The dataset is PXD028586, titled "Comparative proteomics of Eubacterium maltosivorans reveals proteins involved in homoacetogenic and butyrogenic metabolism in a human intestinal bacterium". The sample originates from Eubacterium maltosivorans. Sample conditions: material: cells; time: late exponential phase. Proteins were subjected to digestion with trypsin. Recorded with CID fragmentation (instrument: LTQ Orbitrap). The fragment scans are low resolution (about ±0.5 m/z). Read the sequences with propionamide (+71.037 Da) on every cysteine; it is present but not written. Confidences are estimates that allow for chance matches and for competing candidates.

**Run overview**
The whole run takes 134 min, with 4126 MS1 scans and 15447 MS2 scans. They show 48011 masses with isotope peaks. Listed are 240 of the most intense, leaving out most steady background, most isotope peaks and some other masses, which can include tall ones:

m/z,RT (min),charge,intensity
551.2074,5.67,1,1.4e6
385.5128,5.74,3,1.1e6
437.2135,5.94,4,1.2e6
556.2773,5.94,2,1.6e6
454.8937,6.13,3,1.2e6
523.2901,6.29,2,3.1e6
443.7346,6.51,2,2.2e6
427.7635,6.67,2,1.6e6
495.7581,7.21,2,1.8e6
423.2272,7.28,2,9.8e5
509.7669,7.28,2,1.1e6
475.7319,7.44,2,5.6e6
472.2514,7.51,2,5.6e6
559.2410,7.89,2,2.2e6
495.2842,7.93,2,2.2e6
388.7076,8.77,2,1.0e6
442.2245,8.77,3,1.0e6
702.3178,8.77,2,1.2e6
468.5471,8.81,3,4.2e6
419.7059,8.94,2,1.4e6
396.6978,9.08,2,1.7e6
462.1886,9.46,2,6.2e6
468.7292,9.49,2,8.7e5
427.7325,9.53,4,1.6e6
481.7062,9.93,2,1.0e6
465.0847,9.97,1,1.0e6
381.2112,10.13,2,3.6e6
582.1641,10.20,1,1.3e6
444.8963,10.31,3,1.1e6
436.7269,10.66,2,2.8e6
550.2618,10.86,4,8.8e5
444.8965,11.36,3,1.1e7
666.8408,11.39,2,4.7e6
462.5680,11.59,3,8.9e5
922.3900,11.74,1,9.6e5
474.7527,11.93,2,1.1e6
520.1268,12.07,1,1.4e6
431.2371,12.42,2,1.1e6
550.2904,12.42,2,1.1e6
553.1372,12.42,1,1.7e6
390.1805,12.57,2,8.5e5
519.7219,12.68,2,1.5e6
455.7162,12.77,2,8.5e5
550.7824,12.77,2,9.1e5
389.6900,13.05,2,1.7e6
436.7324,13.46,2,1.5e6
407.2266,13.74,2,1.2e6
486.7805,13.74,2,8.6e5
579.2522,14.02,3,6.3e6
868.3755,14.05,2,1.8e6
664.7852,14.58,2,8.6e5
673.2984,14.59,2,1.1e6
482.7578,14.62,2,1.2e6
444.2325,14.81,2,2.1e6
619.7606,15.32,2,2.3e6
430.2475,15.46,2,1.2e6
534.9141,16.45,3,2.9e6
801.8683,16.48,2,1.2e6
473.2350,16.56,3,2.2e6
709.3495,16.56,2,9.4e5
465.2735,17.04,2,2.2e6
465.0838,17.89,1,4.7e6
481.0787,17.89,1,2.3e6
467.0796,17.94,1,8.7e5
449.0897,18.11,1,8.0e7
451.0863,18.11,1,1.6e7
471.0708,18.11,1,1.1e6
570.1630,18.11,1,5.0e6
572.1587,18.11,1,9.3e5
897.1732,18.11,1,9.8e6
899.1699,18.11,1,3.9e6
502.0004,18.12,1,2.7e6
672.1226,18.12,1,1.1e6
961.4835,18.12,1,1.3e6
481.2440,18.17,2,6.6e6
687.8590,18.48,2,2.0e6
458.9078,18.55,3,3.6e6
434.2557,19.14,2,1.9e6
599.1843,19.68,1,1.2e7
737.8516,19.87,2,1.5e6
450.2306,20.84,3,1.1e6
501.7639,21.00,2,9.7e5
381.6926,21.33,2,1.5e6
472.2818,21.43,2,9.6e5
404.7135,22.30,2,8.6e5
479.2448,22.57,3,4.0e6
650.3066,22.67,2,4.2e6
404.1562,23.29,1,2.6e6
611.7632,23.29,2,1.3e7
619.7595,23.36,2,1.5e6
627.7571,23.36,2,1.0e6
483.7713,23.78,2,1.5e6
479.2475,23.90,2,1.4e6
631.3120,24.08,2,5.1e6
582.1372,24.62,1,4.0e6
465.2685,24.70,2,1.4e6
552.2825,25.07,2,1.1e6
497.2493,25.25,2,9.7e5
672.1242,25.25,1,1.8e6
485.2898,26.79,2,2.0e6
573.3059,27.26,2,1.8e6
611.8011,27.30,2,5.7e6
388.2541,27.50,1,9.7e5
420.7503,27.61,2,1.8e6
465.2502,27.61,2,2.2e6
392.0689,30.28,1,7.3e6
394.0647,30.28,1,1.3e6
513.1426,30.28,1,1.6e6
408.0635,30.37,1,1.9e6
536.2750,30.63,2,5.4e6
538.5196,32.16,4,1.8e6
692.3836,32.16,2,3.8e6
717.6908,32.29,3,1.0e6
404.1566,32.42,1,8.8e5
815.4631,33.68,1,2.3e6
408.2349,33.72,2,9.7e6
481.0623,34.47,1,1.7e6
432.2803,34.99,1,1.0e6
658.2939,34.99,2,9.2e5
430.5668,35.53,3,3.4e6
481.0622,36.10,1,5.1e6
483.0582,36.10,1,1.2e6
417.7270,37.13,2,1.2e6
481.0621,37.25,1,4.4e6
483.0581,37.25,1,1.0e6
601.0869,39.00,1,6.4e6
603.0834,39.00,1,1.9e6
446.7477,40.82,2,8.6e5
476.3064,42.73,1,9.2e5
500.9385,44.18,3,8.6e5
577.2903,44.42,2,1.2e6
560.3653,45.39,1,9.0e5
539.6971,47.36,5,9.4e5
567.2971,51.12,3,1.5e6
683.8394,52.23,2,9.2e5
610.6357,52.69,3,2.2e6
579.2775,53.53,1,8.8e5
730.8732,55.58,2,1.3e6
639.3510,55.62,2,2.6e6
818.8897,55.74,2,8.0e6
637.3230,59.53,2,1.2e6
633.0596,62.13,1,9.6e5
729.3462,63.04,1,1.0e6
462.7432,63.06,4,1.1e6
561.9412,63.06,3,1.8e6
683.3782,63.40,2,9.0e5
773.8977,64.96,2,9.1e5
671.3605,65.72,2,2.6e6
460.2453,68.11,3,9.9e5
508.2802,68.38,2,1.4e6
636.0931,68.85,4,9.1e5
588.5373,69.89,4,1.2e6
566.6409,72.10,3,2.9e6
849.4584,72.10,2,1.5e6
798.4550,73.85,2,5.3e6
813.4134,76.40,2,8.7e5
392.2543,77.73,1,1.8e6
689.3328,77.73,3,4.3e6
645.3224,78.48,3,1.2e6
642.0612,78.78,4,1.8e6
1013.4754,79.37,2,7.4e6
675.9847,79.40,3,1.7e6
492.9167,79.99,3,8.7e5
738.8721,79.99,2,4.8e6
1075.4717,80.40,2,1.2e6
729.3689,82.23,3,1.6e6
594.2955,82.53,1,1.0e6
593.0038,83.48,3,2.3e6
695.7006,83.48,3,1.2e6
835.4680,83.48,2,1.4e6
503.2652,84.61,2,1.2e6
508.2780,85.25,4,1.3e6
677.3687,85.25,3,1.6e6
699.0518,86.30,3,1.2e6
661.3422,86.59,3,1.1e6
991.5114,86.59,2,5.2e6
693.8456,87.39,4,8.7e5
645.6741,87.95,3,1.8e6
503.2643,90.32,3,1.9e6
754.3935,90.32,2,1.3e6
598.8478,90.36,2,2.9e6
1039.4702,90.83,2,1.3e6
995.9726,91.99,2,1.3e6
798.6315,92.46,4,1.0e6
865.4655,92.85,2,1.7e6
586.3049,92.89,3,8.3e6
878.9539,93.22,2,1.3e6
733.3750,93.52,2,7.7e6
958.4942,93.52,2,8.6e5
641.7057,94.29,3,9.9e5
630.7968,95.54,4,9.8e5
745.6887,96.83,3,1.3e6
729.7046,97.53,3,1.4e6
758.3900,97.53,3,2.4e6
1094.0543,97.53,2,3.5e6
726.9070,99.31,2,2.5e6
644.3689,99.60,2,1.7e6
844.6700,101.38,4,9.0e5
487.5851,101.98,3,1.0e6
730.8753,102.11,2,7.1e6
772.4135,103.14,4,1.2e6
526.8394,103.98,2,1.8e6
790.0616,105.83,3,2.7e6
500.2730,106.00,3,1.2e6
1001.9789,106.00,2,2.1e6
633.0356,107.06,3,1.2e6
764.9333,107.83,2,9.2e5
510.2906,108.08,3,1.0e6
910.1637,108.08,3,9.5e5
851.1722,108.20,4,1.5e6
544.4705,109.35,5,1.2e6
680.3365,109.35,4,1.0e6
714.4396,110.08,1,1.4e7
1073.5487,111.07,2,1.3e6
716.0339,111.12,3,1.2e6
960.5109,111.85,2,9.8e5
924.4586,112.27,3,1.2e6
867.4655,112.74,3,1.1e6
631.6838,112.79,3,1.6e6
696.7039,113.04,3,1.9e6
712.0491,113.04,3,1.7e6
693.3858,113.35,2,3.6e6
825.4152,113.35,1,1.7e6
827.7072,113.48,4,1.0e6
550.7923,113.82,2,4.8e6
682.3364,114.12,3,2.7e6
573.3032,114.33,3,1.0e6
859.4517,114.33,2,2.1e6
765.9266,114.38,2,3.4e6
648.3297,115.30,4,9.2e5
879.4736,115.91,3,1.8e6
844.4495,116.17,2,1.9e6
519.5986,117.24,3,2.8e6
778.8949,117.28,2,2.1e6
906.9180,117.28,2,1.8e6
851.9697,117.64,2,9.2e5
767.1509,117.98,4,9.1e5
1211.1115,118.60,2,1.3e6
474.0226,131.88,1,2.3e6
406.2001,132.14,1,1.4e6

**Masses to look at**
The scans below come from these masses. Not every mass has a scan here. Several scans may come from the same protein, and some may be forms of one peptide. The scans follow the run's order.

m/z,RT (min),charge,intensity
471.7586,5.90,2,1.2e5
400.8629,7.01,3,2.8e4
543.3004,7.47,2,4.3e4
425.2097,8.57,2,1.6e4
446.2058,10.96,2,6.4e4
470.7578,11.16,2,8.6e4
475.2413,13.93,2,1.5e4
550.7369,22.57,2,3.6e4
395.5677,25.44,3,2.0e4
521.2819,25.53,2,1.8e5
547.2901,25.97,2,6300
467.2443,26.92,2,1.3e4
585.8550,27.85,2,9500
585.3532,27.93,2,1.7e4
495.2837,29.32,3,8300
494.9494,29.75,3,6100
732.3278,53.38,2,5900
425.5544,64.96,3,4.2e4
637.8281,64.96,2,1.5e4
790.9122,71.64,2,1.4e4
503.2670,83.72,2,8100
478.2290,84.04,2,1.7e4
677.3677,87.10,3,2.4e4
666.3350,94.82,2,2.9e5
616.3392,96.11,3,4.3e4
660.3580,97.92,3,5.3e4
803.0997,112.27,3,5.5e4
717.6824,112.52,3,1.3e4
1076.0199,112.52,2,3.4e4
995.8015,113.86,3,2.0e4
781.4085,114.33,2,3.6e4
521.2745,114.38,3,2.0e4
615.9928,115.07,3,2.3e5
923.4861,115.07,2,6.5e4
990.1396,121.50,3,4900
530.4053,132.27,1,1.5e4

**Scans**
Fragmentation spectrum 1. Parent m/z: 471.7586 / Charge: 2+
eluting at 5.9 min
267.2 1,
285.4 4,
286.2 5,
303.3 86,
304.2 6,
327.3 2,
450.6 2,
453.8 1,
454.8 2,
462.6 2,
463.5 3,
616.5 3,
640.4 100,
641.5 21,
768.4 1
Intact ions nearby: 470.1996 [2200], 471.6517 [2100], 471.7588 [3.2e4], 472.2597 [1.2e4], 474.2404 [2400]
Matched peaks: 285.4 is y2-H2O, 286.2 is y2-NH3, 303.3 is y2, 327.3 is b3, 616.5 is y5, 640.4 is b6, 641.5 is b6 iso1, 768.4 is b7
Peptide: LGRPTDQR - 90%
From: Large ribosomal subunit protein bL17 (rplQ, A0A4P9C891)

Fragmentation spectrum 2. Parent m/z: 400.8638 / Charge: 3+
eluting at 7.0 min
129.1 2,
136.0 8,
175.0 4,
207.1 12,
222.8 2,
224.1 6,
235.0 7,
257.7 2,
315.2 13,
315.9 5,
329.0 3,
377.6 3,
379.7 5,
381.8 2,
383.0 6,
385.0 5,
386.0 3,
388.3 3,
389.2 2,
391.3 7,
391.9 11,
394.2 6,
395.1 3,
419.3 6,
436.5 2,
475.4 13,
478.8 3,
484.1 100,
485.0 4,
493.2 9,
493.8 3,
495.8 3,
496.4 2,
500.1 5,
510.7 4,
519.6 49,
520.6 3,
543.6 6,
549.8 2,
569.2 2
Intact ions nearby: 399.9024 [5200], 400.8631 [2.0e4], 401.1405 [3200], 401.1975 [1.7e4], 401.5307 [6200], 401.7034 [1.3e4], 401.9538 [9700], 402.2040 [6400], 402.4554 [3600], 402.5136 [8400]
Matched peaks: 136.0 is Y immonium, 175.0 is y1, 207.1 is a2, 235.0 is b2, 484.1 is y8 2+, 519.6 is y9 2+
Peptide: YAERQGGYTR - 99%
From: Large ribosomal subunit protein bL17 (rplQ, A0A4P9C891)

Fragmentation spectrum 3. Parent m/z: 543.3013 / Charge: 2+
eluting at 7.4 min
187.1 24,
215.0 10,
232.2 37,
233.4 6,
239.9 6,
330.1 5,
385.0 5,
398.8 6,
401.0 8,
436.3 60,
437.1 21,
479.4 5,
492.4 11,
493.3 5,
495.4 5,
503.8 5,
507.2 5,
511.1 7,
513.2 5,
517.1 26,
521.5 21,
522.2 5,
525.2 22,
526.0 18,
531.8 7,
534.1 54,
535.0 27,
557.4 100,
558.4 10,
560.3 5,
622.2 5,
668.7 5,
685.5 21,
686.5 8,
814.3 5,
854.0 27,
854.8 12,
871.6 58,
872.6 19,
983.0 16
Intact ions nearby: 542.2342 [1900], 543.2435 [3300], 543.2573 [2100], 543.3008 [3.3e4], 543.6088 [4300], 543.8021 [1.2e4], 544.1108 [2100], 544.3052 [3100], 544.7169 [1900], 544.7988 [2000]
Matched peaks: 187.1 is a2, 215.0 is b2, 232.2 is y2, 398.8 is y7-H2O 2+, 436.3 is y8 2+, 534.1 is parent-H2O 2+, 557.4 is y5, 558.4 is y5 iso1, 685.5 is y6, 686.5 is y6 iso1, 814.3 is y7, 871.6 is y8, 872.6 is y8 iso1
Peptide: TIGEKPVEGR - 99%
From: Citramalate synthase (CPZ25_006040, A0A4V1GLT5)

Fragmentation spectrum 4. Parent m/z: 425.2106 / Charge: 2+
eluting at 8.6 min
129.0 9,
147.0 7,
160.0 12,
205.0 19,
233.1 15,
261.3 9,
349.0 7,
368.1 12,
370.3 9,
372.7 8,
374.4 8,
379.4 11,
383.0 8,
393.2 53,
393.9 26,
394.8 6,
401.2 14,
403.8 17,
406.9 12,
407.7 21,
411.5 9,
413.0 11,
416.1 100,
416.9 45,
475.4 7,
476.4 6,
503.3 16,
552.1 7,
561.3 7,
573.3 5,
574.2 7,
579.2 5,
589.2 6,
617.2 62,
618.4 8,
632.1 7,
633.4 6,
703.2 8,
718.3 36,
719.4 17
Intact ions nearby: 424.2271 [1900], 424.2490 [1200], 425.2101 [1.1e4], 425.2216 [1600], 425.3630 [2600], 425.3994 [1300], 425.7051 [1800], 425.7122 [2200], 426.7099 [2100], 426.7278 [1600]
Matched peaks: 129.0 is y1-H2O, 147.0 is y1, 205.0 is a2, 233.1 is b2, 261.3 is y2, 374.4 is y3, 416.1 is parent-H2O 2+, 503.3 is y4, 561.3 is a5, 589.2 is b5, 617.2 is y5, 618.4 is y5 iso1, 703.2 is b6, 718.3 is y6, 719.4 is y6 iso1
Peptide: MTNELNK - 99%
From: Pyridoxal 5'-phosphate synthase subunit PdxS (pdxS, A0A4P9CBJ8)

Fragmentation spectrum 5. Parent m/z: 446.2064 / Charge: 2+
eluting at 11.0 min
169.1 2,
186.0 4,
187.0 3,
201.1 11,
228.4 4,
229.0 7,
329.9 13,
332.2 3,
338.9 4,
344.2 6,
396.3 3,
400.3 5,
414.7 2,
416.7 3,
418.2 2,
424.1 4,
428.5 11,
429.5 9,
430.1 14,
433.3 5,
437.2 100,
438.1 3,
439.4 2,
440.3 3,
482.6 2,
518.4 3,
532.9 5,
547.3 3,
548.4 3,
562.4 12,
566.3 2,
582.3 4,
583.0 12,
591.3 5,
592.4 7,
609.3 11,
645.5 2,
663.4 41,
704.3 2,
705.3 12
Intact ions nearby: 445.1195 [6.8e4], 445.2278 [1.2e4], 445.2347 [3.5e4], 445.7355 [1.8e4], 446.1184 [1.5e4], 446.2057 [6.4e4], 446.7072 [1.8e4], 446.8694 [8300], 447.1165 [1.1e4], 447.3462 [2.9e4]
Matched peaks: 201.1 is a2, 433.3 is y3, 437.2 is parent-H2O 2+, 562.4 is y4, 645.5 is y5-H2O, 663.4 is y5
Peptide: DLTEEER - 75%
From: Pyridoxal 5'-phosphate synthase subunit PdxS (pdxS, A0A4P9CBJ8), if the peptide is right

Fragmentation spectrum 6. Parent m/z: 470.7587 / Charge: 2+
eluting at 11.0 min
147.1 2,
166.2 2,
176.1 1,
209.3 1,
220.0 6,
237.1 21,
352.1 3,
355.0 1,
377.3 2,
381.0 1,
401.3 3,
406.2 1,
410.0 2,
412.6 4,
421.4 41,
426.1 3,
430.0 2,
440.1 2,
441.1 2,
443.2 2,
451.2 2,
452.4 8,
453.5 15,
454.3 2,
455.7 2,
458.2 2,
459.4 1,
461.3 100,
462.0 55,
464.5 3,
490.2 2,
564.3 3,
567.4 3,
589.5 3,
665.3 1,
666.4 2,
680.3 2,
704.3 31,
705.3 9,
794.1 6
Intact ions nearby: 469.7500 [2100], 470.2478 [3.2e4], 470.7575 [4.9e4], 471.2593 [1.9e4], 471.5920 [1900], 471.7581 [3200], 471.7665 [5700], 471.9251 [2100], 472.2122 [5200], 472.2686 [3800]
Matched peaks: 147.1 is y1, 237.1 is b2, 352.1 is b3, 377.3 is y3, 421.4 is y7 2+, 451.2 is b4, 461.3 is parent-H2O 2+, 564.3 is b5, 665.3 is b6, 704.3 is y6, 705.3 is y6 iso1
Peptide: VHDVLTEK - 99%
From: phosphoenolpyruvate--glycerone phosphotransferase (CPZ25_007840, A0A4P9C8Z4)

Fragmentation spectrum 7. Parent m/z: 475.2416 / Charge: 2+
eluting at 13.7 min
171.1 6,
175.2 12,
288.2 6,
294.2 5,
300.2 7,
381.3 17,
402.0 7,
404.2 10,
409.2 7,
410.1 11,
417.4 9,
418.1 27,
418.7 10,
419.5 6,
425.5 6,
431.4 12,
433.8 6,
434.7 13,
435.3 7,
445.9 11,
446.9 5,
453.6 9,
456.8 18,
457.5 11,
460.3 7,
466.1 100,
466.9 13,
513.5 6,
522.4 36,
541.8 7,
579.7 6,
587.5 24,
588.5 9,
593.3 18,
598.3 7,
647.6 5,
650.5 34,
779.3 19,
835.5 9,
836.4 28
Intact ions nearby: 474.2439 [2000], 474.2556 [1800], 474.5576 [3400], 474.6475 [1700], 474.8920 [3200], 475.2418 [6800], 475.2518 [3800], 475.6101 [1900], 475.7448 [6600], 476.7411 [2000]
Matched peaks: 171.1 is b2, 175.2 is y1, 288.2 is y2, 300.2 is b3, 417.4 is y3-H2O, 418.7 is y8 2+, 435.3 is y3, 466.1 is parent-H2O 2+, 522.4 is y4, 593.3 is y5, 650.5 is y6, 779.3 is y7, 836.4 is y8
Peptide: IGEGASM[+15.9949]IR - 99%
From: Pyridoxal 5'-phosphate synthase subunit PdxS (pdxS, A0A4P9CBJ8)

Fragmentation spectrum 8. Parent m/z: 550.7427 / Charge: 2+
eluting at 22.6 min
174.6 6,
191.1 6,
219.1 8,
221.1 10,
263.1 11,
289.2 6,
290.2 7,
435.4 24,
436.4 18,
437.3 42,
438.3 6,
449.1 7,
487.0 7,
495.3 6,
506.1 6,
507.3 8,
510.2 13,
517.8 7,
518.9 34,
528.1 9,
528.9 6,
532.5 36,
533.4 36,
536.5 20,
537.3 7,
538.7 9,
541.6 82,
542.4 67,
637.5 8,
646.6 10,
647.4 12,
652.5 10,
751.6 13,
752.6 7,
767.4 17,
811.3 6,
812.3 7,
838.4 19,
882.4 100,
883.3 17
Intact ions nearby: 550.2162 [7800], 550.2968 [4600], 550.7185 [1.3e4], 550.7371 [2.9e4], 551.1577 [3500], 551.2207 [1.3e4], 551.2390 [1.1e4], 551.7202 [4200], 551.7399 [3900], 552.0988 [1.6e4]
Matched peaks: 263.1 is b2, 290.2 is y2, 437.3 is y3, 438.3 is y3 iso1, 536.5 is y4, 541.6 is parent-H2O 2+, 637.5 is y5, 647.4 is b6-NH3, 751.6 is y6, 752.6 is y6 iso1, 811.3 is b7, 838.4 is y7
Peptide: M[+15.9949]DSNTVFDR - 90%
From: UPF0297 protein CPZ25_008945 (CPZ25_008945, A0A4P9C7K7)

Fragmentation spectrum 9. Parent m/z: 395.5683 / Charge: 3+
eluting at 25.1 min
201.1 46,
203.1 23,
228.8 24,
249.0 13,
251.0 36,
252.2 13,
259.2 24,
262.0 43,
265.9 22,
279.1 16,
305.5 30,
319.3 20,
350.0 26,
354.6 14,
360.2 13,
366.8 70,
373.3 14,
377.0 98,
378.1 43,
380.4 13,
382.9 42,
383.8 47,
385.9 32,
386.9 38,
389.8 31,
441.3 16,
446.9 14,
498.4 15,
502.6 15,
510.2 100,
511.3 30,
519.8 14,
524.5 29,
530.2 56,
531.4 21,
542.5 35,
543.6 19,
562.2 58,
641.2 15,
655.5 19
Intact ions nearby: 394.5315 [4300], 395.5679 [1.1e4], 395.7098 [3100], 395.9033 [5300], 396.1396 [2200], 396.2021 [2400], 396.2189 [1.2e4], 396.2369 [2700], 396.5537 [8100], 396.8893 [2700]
Matched peaks: 319.3 is b7-H2O 2+, 382.9 is y3, 389.8 is parent-H2O 3+, 519.8 is b10 2+, 530.2 is y4
Peptide: RGVAGTIFVHK - 45%
From: phosphoenolpyruvate--glycerone phosphotransferase (CPZ25_007840, A0A4P9C8Z4), if the peptide is right

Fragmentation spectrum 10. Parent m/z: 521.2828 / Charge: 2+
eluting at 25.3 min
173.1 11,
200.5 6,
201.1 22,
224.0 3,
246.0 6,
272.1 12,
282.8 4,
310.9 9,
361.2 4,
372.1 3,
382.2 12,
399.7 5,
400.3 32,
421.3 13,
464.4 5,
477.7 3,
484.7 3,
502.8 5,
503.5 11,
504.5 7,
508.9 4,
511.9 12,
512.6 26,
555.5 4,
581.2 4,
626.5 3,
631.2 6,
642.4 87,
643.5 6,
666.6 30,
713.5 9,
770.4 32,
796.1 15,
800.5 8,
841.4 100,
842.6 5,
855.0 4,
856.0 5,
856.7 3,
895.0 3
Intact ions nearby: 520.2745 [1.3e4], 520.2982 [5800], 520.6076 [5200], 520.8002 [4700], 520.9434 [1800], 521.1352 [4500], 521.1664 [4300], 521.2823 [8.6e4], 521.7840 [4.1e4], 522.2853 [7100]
Matched peaks: 173.1 is a2, 201.1 is b2, 246.0 is y2, 272.1 is b3, 310.9 is b4-H2O, 361.2 is y3, 372.1 is a5, 382.2 is b5-H2O, 400.3 is b5, 421.3 is y9 2+, 512.6 is parent-H2O 2+, 642.4 is y6, 643.5 is y6 iso1, 713.5 is y7, 770.4 is y8, 841.4 is y9, 842.6 is y9 iso1
Peptide: AEAGAPLADVK - 99%
From: phosphoenolpyruvate--glycerone phosphotransferase (CPZ25_007840, A0A4P9C8Z4)

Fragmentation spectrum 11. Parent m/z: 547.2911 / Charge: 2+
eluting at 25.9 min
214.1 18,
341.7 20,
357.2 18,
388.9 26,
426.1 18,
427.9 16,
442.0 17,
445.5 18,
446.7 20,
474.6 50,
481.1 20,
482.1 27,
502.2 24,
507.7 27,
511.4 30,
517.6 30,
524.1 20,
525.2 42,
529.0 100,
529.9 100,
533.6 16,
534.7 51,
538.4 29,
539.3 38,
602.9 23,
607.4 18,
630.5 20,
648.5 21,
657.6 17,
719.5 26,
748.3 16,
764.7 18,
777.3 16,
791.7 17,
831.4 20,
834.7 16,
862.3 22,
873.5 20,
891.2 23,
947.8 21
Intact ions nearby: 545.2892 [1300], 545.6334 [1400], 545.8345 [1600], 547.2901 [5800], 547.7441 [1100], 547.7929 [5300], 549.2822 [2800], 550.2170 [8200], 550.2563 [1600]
Matched peaks: 388.9 is y7 2+, 446.7 is y8 2+ or b4, 474.6 is b9 2+, 482.1 is y9 2+, 517.6 is y5, 538.4 is parent-H2O 2+, 630.5 is y6-H2O, 648.5 is y6, 947.8 is b9
Peptide: MADKMVTLGK - 95%
From: Large ribosomal subunit protein bL17 (rplQ, A0A4P9C891)

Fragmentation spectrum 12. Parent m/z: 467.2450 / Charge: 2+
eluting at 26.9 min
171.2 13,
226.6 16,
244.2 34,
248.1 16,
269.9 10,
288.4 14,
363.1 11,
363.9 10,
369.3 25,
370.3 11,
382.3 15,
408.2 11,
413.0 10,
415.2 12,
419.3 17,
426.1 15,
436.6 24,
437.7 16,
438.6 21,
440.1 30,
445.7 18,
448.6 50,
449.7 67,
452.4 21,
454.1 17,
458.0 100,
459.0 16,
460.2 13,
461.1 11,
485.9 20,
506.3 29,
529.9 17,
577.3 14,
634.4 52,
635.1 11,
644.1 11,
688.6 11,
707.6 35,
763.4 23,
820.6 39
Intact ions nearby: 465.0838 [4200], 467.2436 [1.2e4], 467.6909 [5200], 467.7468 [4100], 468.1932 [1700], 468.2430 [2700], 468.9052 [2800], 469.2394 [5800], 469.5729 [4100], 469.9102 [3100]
Against scan 7, the neutral mass is about 15.99 Da lighter. The peaks in common include scan 7's b2. Moved by the same mass: scan 7's y3 to 419.3, y4 to 506.3, y5 to 577.3, y6 to 634.4, y7 to 763.4.
Matched peaks: 171.2 is b2, 382.3 is y7 2+, 419.3 is y3, 458.0 is parent-H2O 2+, 506.3 is y4, 577.3 is y5, 634.4 is y6, 763.4 is y7, 820.6 is y8
Peptide: IGEGASMIR - 99%
From: Pyridoxal 5'-phosphate synthase subunit PdxS (pdxS, A0A4P9CBJ8)

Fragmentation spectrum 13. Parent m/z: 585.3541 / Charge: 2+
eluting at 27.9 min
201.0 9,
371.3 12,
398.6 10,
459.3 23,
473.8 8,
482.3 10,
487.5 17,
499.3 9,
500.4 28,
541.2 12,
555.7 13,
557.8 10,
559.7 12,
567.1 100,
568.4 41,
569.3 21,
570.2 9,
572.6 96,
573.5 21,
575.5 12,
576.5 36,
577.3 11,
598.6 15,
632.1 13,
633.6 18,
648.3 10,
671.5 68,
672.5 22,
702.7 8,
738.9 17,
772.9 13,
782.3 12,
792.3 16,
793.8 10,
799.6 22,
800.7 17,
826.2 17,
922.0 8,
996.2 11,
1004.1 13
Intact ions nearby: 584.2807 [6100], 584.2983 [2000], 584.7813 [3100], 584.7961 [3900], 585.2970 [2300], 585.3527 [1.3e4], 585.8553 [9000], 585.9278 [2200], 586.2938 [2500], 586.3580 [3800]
Matched peaks: 371.3 is b4, 459.3 is y4, 482.3 is b5-NH3, 499.3 is b5, 500.4 is y9 2+, 572.6 is y5, 573.5 is y5 iso1, 576.5 is parent-H2O 2+, 671.5 is y6, 672.5 is y6 iso1, 799.6 is y7
Peptide: AVAEKVIANVR - 99%
From: phosphoenolpyruvate--glycerone phosphotransferase (CPZ25_007840, A0A4P9C8Z4)

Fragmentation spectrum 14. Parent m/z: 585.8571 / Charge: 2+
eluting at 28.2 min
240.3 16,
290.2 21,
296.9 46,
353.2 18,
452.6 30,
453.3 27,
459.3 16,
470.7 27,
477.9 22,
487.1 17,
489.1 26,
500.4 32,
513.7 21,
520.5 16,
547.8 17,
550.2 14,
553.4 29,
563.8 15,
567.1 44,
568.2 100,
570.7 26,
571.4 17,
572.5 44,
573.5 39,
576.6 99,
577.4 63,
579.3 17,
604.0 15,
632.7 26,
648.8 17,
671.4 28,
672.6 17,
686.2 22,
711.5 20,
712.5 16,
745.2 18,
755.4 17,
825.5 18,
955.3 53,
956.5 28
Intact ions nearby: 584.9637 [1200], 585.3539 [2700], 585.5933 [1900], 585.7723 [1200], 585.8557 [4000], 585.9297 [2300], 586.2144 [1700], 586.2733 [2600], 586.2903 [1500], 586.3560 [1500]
Matched peaks: 353.2 is b4-H2O, 459.3 is y4, 500.4 is y9 2+, 550.2 is y10 2+, 572.5 is y5, 576.6 is parent-H2O 2+, 671.4 is y6, 711.5 is b7
Peptide: AVAEKVIANVR via the M+1 peak - 98%
From: phosphoenolpyruvate--glycerone phosphotransferase (CPZ25_007840, A0A4P9C8Z4)

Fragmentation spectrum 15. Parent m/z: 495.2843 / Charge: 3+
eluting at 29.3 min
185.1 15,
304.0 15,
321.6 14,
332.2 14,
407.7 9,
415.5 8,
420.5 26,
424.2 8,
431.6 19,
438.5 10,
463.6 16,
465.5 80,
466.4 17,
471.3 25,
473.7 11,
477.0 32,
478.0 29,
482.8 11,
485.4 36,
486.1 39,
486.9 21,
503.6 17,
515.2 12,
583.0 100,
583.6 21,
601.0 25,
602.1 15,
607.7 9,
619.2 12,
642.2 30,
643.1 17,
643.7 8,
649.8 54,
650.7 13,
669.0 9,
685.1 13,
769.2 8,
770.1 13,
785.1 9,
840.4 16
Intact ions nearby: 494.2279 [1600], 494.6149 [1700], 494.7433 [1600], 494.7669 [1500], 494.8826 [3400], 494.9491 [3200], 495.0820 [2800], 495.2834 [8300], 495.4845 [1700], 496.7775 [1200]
Matched peaks: 185.1 is b2, 321.6 is y6 2+ or b7 2+, 424.2 is b5-NH3, 486.1 is y10 2+, 619.2 is b14 2+, 642.2 is y6, 649.8 is y14 2+, 685.1 is y15 2+, 769.2 is b9, 840.4 is b10
Peptide: IAGAKAEAGAPLADVK via the M+2 peak - 99%
From: phosphoenolpyruvate--glycerone phosphotransferase (CPZ25_007840, A0A4P9C8Z4)

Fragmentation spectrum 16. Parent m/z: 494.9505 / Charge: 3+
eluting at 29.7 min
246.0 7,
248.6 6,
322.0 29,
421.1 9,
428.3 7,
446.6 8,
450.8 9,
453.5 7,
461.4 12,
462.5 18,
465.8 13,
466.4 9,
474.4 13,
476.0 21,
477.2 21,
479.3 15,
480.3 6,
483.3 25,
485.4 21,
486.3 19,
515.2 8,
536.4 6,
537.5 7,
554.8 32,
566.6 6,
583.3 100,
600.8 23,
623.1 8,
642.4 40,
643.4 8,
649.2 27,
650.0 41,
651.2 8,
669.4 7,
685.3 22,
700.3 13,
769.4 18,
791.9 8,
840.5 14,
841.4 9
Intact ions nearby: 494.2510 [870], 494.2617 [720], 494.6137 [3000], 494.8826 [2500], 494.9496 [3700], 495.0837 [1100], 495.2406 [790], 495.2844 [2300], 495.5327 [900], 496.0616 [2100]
Matched peaks: 246.0 is y2, 322.0 is y6 2+, 421.1 is b10 2+ or y9 2+, 642.4 is y6, 643.4 is y6 iso1, 649.2 is y14 2+, 685.3 is y15 2+, 769.4 is b9, 840.5 is b10
Peptide: IAGAKAEAGAPLADVK via the M+1 peak - 90%
From: phosphoenolpyruvate--glycerone phosphotransferase (CPZ25_007840, A0A4P9C8Z4)

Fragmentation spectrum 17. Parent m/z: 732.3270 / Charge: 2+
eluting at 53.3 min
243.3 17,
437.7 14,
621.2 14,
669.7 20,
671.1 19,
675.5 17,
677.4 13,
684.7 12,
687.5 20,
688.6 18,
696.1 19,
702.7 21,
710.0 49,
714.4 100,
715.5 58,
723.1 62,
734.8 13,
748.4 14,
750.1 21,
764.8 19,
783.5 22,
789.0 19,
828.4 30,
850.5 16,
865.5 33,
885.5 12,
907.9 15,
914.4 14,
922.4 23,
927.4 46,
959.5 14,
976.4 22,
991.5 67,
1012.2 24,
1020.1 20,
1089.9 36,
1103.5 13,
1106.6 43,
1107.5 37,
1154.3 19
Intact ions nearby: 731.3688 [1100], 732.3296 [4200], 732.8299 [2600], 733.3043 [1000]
Matched peaks: 243.3 is y2-NH3, 714.4 is y6, 715.5 is y6 iso1, 723.1 is parent-H2O 2+, 828.4 is y7, 976.4 is b9, 991.5 is y8, 1103.5 is y9-NH3
Peptide: DGGNEYNPEMPLK - 90%
From: GH29D-like beta-sandwich domain-containing protein (CPZ25_007870, A0A4P9C734)

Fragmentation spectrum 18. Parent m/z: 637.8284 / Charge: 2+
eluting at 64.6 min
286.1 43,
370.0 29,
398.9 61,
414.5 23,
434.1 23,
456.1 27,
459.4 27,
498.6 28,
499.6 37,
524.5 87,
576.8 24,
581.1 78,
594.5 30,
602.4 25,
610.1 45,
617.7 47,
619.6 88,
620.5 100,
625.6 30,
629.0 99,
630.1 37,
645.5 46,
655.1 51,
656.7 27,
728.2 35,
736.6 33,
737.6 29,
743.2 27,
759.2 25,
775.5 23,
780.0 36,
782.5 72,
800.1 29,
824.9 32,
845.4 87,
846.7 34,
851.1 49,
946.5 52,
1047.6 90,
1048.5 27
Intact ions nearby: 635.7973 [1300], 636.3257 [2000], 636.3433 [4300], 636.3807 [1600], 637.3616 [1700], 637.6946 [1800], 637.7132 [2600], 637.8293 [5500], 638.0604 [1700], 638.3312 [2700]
Matched peaks: 414.5 is y7-H2O 2+, 524.5 is y9 2+, 602.4 is a6, 629.0 is parent-H2O 2+, 645.5 is y5, 845.4 is y7, 946.5 is y8, 1047.6 is y9, 1048.5 is y9 iso1
Peptide: NLTTSLFEHGR - 99%
From: Large ribosomal subunit protein bL17 (rplQ, A0A4P9C891)

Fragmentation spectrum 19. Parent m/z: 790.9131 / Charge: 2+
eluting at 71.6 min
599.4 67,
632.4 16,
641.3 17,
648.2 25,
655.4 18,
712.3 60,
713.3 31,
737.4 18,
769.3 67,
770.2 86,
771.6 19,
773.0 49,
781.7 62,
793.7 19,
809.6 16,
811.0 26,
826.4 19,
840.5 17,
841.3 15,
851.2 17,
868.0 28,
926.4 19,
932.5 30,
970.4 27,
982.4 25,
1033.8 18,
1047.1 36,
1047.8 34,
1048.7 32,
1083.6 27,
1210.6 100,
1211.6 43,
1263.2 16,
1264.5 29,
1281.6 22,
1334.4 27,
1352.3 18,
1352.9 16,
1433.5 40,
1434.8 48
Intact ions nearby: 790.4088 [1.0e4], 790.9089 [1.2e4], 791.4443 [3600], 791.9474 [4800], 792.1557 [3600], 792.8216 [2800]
Matched peaks: 599.4 is y6, 770.2 is y8, 781.7 is parent-H2O 2+, 840.5 is a9, 970.4 is y10, 982.4 is b10, 1083.6 is y11, 1434.8 is b15
Peptide: VGIDIIEAGNPGSNPK - 90%; INAAYDYGGPQLAVK via the M+1 peak - 5%
More than one peptide fits the precursor and some of the fragments.
From: Citramalate synthase (CPZ25_006040, A0A4V1GLT5)

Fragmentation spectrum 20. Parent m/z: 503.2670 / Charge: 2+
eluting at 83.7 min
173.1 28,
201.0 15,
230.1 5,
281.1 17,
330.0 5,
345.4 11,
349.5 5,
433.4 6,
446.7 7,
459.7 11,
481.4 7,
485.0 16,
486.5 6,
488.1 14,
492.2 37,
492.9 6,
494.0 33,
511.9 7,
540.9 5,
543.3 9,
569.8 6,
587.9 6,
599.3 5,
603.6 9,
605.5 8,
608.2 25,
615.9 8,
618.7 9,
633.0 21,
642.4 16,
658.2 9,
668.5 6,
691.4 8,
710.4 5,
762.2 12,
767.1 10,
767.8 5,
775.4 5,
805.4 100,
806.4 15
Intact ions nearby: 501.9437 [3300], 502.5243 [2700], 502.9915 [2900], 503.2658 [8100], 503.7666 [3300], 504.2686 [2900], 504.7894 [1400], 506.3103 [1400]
Matched peaks: 173.1 is a2, 201.0 is b2, 330.0 is b3-H2O, 459.7 is y8 2+, 494.0 is parent-H2O 2+, 543.3 is y5, 658.2 is y6, 691.4 is b6, 762.2 is b7, 805.4 is y7, 806.4 is y7 iso1
Peptide: SLFDDIAPK - 99%
From: Large ribosomal subunit protein bL17 (rplQ, A0A4P9C891)

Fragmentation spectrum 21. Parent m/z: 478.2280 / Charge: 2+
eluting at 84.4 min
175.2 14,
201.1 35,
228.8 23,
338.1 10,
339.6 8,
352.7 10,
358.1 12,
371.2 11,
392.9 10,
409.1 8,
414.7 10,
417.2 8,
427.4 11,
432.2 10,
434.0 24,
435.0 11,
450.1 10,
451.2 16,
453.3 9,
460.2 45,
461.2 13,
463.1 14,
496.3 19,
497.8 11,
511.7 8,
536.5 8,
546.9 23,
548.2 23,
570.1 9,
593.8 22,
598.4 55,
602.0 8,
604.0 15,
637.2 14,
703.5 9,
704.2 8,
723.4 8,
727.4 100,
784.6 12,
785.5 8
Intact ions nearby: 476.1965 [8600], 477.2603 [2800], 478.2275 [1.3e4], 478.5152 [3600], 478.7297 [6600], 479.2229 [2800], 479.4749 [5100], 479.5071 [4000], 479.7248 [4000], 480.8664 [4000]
Matched peaks: 175.2 is y1, 201.1 is a2, 358.1 is b3, 451.2 is y3, 598.4 is y4, 727.4 is y5
Peptide: DIEFFER - 98%
From: Citramalate synthase (CPZ25_006040, A0A4V1GLT5)

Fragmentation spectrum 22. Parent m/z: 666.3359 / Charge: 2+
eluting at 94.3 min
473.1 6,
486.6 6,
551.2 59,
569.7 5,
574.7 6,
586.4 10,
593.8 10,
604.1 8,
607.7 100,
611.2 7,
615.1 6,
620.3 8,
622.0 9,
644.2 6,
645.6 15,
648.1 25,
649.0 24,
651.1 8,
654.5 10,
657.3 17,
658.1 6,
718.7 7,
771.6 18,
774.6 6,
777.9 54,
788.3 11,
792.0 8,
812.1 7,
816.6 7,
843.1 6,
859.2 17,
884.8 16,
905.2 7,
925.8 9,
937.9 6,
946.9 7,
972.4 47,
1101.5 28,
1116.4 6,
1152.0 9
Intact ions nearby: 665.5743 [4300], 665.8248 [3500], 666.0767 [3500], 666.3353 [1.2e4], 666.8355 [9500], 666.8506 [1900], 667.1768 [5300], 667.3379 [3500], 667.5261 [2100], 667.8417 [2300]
Matched peaks: 551.2 is b11 2+, 586.4 is b6, 607.7 is b12 2+, 657.3 is parent-H2O 2+, 788.3 is b8, 859.2 is b9, 972.4 is b10, 1101.5 is b11
Peptide: RGDGAEMAAIELV - 99%
From: Large ribosomal subunit protein bL17 (rplQ, A0A4P9C891)

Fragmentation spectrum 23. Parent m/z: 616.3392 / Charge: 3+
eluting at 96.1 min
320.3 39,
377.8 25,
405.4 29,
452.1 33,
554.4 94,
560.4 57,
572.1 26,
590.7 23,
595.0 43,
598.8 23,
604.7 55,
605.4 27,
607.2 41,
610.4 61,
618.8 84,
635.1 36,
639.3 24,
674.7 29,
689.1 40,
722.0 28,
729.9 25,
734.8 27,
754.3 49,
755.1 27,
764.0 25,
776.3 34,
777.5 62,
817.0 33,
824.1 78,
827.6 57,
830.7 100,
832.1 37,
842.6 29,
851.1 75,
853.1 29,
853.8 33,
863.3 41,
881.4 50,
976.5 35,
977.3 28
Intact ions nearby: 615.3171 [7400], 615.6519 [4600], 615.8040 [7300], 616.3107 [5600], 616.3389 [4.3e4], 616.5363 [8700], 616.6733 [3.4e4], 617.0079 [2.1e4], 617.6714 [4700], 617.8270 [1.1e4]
Matched peaks: 377.8 is y6 2+, 604.7 is b11 2+, 605.4 is y10 2+, 610.4 is parent-H2O 3+, 639.3 is y5, 729.9 is b13 2+, 754.3 is y6, 824.1 is y14 2+, 851.1 is b15 2+, 881.4 is b8
Peptide: EALRPANEIVDHLLEK - 99%
From: phosphoenolpyruvate--glycerone phosphotransferase (CPZ25_007840, A0A4P9C8Z4)

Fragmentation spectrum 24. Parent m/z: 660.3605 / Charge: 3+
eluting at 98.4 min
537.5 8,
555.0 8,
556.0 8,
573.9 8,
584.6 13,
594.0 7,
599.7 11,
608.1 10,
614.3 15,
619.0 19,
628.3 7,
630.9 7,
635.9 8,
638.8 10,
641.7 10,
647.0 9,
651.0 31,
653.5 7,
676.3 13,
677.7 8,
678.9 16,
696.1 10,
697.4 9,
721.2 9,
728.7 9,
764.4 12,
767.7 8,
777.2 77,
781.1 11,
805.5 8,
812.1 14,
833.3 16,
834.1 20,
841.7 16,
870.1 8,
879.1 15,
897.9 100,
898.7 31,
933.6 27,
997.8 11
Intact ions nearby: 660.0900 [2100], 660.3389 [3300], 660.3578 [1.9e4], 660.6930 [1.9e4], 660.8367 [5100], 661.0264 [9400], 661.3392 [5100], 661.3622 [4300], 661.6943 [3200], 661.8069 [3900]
Matched peaks: 628.3 is b6, 676.3 is y6 or y12 2+, 777.2 is y14 2+, 833.3 is y15 2+, 897.9 is y16 2+, 933.6 is y17 2+
Peptide: IAEISNYVLSGREPFVGK - 90%
From: Citramalate synthase (CPZ25_006040, A0A4V1GLT5)

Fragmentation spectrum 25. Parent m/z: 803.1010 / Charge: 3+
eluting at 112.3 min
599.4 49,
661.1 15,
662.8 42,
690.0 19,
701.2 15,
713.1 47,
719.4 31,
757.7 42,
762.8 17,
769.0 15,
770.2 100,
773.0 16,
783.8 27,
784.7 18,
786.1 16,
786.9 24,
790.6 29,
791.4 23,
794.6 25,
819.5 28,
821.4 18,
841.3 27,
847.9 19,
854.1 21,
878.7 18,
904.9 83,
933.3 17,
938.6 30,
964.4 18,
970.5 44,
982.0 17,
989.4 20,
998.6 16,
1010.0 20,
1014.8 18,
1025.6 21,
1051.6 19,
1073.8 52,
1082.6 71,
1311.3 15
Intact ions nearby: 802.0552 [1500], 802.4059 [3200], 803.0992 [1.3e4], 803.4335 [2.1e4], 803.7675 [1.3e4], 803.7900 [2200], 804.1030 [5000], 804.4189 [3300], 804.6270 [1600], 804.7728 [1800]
Matched peaks: 662.8 is b12 2+, 713.1 is y7 or y14 2+, 719.4 is b13 2+, 770.2 is y8, 783.8 is b14 2+, 819.5 is b15 2+, 841.3 is y9, 847.9 is b16 2+, 904.9 is b17 2+, 970.5 is y10, 982.0 is b19 2+, 1025.6 is b20 2+, 1082.6 is b21 2+, 1311.3 is y13
Peptide: VLETLDRVGIDIIEAGNPGSNPK - 99%
From: Citramalate synthase (CPZ25_006040, A0A4V1GLT5)

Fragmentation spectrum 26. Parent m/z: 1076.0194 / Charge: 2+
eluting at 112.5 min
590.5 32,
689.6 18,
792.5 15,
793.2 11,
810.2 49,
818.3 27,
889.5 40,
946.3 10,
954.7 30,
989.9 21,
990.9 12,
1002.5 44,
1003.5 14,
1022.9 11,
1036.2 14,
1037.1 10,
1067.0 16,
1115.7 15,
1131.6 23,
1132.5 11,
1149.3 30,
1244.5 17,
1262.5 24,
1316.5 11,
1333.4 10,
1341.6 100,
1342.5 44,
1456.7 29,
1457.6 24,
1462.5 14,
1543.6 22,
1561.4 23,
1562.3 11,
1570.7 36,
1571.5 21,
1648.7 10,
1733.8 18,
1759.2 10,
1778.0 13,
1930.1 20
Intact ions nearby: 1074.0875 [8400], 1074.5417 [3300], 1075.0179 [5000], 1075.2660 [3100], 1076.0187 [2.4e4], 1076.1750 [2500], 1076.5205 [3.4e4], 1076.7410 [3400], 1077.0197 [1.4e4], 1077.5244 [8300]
Matched peaks: 590.5 is y6, 689.6 is y7, 793.2 is b7-NH3, 810.2 is b7, 818.3 is y8, 889.5 is y9, 954.7 is y17 2+, 989.9 is y18 2+, 1002.5 is y10, 1003.5 is y10 iso1, 1036.2 is b9, 1037.1 is b9 iso1, 1067.0 is parent-H2O 2+, 1115.7 is y11, 1149.3 is b10, 1244.5 is y12 or b11-H2O, 1262.5 is b11, 1316.5 is b12-NH3, 1333.4 is b12, 1341.6 is y13, 1342.5 is y13 iso1, 1456.7 is y14, 1457.6 is y14 iso1, 1462.5 is b13, 1543.6 is b14-H2O, 1570.7 is y15, 1571.5 is y15 iso1, 1648.7 is b15, 1733.8 is y16
Peptide: ATACYNDPEILAEVSEGLGK - 99%
From: Pyridoxal 5'-phosphate synthase subunit PdxS (pdxS, A0A4P9CBJ8)

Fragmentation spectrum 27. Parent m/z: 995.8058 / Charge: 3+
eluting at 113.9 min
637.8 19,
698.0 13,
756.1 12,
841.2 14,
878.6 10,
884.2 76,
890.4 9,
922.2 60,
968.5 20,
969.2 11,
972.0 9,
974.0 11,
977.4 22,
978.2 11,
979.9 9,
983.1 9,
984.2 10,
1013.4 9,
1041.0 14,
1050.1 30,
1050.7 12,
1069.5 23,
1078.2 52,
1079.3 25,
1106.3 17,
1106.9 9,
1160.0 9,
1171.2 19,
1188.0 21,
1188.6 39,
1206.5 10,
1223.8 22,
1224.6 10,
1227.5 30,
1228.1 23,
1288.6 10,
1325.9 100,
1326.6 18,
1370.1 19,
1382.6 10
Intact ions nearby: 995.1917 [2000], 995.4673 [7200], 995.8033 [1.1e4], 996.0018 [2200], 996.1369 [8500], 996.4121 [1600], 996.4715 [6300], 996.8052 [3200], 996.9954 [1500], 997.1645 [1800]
Matched peaks: 637.8 is y11 2+, 841.2 is y15 2+, 884.2 is y24 3+, 890.4 is y16 2+, 922.2 is y25 3+, 968.5 is b9-NH3, 972.0 is y17 2+, 1050.1 is y19 2+, 1106.9 is y20 2+, 1188.6 is b11-NH3, 1227.5 is y22 2+, 1325.9 is y24 2+, 1370.1 is b25 2+, 1382.6 is y25 2+
Peptide: GYNPVNQIVGYVM[+15.9949]SGDPTYITSHNDAR via the M+1 peak - 75%; GYNPVNQ[+0.9840]IVGYVM[+15.9949]SGDPTYITSHNDAR - 5%; GYNPVN[+0.9840]QIVGYVM[+15.9949]SGDPTYITSHNDAR - 5%
A deamidated peptide is hard to tell from a heavier isotope of the unmodified one.
From: UPF0297 protein CPZ25_008945 (CPZ25_008945, A0A4P9C7K7)

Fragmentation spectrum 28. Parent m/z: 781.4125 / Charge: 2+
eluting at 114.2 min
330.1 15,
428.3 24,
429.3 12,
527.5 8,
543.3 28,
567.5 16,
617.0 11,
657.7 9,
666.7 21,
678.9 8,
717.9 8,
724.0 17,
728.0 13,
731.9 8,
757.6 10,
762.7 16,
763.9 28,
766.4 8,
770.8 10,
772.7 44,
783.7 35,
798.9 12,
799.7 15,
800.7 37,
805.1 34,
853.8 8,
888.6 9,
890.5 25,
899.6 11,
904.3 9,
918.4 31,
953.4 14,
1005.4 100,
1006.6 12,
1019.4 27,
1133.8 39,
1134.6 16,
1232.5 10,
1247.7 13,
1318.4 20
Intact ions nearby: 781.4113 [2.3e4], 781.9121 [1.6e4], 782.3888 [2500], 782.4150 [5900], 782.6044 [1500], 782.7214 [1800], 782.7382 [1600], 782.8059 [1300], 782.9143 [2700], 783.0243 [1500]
Compared with scan 20, this peptide measures about 556.29 Da heavier. Recurring here: that scan's y5 and y7. Moved by the same mass: that scan's b2 to 757.6 (b7 here), b6 to 1247.7 (b11 here).
Matched peaks: 330.1 is b3, 428.3 is y4, 543.3 is y5, 567.5 is y10 2+, 617.0 is y11 2+, 666.7 is y12 2+, 724.0 is y13 2+, 757.6 is b7, 772.7 is parent-H2O 2+, 805.1 is y7, 904.3 is b8, 918.4 is y8, 1005.4 is y9, 1006.6 is y9 iso1, 1019.4 is b9, 1133.8 is y10, 1232.5 is y11, 1247.7 is b11
Peptide: DDVVKSLFDDIAPK - 99%
From: Large ribosomal subunit protein bL17 (rplQ, A0A4P9C891)

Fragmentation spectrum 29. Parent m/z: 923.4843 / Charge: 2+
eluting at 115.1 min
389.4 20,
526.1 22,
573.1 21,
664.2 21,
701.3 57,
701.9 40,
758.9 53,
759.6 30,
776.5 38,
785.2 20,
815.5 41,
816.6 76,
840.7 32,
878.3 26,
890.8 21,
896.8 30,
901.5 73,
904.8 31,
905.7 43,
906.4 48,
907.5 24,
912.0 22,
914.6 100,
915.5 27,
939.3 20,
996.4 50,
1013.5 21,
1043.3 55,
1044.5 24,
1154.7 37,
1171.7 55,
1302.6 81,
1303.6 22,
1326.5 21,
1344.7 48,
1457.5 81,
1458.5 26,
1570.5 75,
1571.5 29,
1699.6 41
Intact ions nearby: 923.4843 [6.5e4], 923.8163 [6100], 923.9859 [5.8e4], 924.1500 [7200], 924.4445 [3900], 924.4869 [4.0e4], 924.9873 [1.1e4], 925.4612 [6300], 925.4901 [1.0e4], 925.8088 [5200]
Matched peaks: 389.4 is y3, 526.1 is b5-H2O, 573.1 is y5, 701.3 is y6, 758.9 is y13 2+, 785.2 is b7-H2O, 815.5 is y7, 816.6 is y14 2+, 1013.5 is b9-H2O, 1043.3 is y9, 1171.7 is y10, 1302.6 is y11, 1303.6 is y11 iso1, 1326.5 is b12-H2O, 1344.7 is b12, 1457.5 is b13, 1458.5 is b13 iso1, 1570.5 is b14, 1571.5 is b14 iso1, 1699.6 is b15
Peptide: TIDDVMQEVNKALIEK - 99%
From: UPF0297 protein CPZ25_008945 (CPZ25_008945, A0A4P9C7K7)

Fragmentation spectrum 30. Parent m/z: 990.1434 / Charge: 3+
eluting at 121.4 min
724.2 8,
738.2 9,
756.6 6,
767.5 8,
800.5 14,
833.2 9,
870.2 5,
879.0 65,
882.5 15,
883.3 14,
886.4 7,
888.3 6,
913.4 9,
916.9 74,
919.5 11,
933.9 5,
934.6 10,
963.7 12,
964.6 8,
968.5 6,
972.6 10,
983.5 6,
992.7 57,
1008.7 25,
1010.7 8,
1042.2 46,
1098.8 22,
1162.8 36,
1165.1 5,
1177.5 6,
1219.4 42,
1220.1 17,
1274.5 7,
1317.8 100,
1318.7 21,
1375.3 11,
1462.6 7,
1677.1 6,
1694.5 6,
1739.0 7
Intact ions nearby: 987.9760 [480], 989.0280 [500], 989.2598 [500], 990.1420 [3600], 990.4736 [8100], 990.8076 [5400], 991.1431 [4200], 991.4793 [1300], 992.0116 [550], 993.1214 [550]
Matched peaks: 724.2 is y13 2+, 767.5 is y14 2+, 800.5 is y7, 833.2 is y15 2+, 879.0 is y24 3+, 882.5 is y16 2+, 886.4 is b8, 913.4 is y8, 916.9 is y25 3+, 963.7 is y17 2+, 968.5 is b9-NH3, 983.5 is y18-H2O 2+, 992.7 is y18 2+, 1042.2 is y19 2+, 1098.8 is y20 2+, 1162.8 is y21 2+, 1177.5 is y10, 1219.4 is y22 2+, 1274.5 is y11, 1317.8 is y24 2+, 1694.5 is b16
Peptide: GYNPVNQIVGYVMSGDPTYITSHNDAR - 90%
From: UPF0297 protein CPZ25_008945 (CPZ25_008945, A0A4P9C7K7)

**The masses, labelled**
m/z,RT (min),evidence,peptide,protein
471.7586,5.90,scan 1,LGRPTDQR,rplQ
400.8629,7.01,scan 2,YAERQGGYTR,rplQ
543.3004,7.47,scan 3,TIGEKPVEGR,Citramalate synthase (A0A4V1GLT5)
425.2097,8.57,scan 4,MTNELNK,pdxS
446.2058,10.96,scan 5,DLTEEER (uncertain),"pdxS, if the peptide is right"
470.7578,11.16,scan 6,VHDVLTEK,phosphoenolpyruvate--glycerone phosphotransferase (A0A4P9C8Z4)
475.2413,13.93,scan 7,IGEGASM[+15.9949]IR,pdxS
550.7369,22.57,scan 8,M[+15.9949]DSNTVFDR,UPF0297 protein CPZ25_008945 (A0A4P9C7K7)
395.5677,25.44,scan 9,RGVAGTIFVHK (only a guess),"phosphoenolpyruvate--glycerone phosphotransferase (A0A4P9C8Z4), if the peptide is right"
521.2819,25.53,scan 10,AEAGAPLADVK,phosphoenolpyruvate--glycerone phosphotransferase (A0A4P9C8Z4)
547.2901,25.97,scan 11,MADKMVTLGK,rplQ
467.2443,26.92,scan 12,IGEGASMIR,pdxS
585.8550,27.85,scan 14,AVAEKVIANVR via the M+1 peak,phosphoenolpyruvate--glycerone phosphotransferase (A0A4P9C8Z4)
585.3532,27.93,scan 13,AVAEKVIANVR,phosphoenolpyruvate--glycerone phosphotransferase (A0A4P9C8Z4)
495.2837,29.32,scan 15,IAGAKAEAGAPLADVK via the M+2 peak,phosphoenolpyruvate--glycerone phosphotransferase (A0A4P9C8Z4)
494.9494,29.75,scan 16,IAGAKAEAGAPLADVK via the M+1 peak,phosphoenolpyruvate--glycerone phosphotransferase (A0A4P9C8Z4)
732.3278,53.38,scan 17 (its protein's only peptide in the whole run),DGGNEYNPEMPLK,GH29D-like beta-sandwich domain-containing protein (A0A4P9C734) (rests on one peptide)
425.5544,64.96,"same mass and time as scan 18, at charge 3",NLTTSLFEHGR,rplQ
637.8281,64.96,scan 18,NLTTSLFEHGR,rplQ
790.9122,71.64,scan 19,VGIDIIEAGNPGSNPK,Citramalate synthase (A0A4V1GLT5)
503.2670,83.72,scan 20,SLFDDIAPK,rplQ
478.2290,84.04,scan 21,DIEFFER,Citramalate synthase (A0A4V1GLT5)
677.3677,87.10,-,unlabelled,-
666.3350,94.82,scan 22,RGDGAEMAAIELV,rplQ
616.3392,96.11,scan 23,EALRPANEIVDHLLEK,phosphoenolpyruvate--glycerone phosphotransferase (A0A4P9C8Z4)
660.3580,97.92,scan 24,IAEISNYVLSGREPFVGK,Citramalate synthase (A0A4V1GLT5)
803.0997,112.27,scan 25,VLETLDRVGIDIIEAGNPGSNPK,Citramalate synthase (A0A4V1GLT5)
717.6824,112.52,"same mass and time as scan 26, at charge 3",ATACYNDPEILAEVSEGLGK,pdxS
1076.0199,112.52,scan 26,ATACYNDPEILAEVSEGLGK,pdxS
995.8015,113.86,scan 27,GYNPVNQIVGYVM[+15.9949]SGDPTYITSHNDAR via the M+1 peak (uncertain),UPF0297 protein CPZ25_008945 (A0A4P9C7K7)
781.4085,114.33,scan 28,DDVVKSLFDDIAPK,rplQ
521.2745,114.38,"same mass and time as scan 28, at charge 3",DDVVKSLFDDIAPK,rplQ
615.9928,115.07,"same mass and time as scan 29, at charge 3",TIDDVMQEVNKALIEK,UPF0297 protein CPZ25_008945 (A0A4P9C7K7)
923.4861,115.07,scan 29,TIDDVMQEVNKALIEK,UPF0297 protein CPZ25_008945 (A0A4P9C7K7)
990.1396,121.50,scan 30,GYNPVNQIVGYVMSGDPTYITSHNDAR,UPF0297 protein CPZ25_008945 (A0A4P9C7K7)
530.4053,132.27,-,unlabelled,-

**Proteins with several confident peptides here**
- Scans 1, 2, 11, 18, 20, 22 and 28: 7 peptides of Large ribosomal subunit protein bL17 (rplQ, A0A4P9C891). These scans cover residues 7-14, 20-30, 44-53, 70-93 and 101-113 of its 113 residues.
- Scans 3, 19, 21, 24 and 25: 5 peptides of Citramalate synthase (CPZ25_006040, A0A4V1GLT5). These scans cover residues 31-60, 276-293 and 403-412 of its 531 residues.
- Scans 4, 7, 12 and 26: 3 peptides of Pyridoxal 5'-phosphate synthase subunit PdxS (pdxS, A0A4P9CBJ8). These scans cover residues 1-7, 135-143 and 250-269 of its 290 residues. Scan 5 may belong here too.
- Scans 6, 10, 13, 14, 15, 16 and 23: 5 peptides of phosphoenolpyruvate--glycerone phosphotransferase (CPZ25_007840, A0A4P9C8Z4). These scans cover residues 159-185, 226-241 and 275-282 of its 330 residues. Scan 9 may belong here too.
- Scans 8, 27, 29 and 30: 3 peptides of UPF0297 protein CPZ25_008945 (CPZ25_008945, A0A4P9C7K7). These scans cover residues 1-9 and 23-65 of its 90 residues.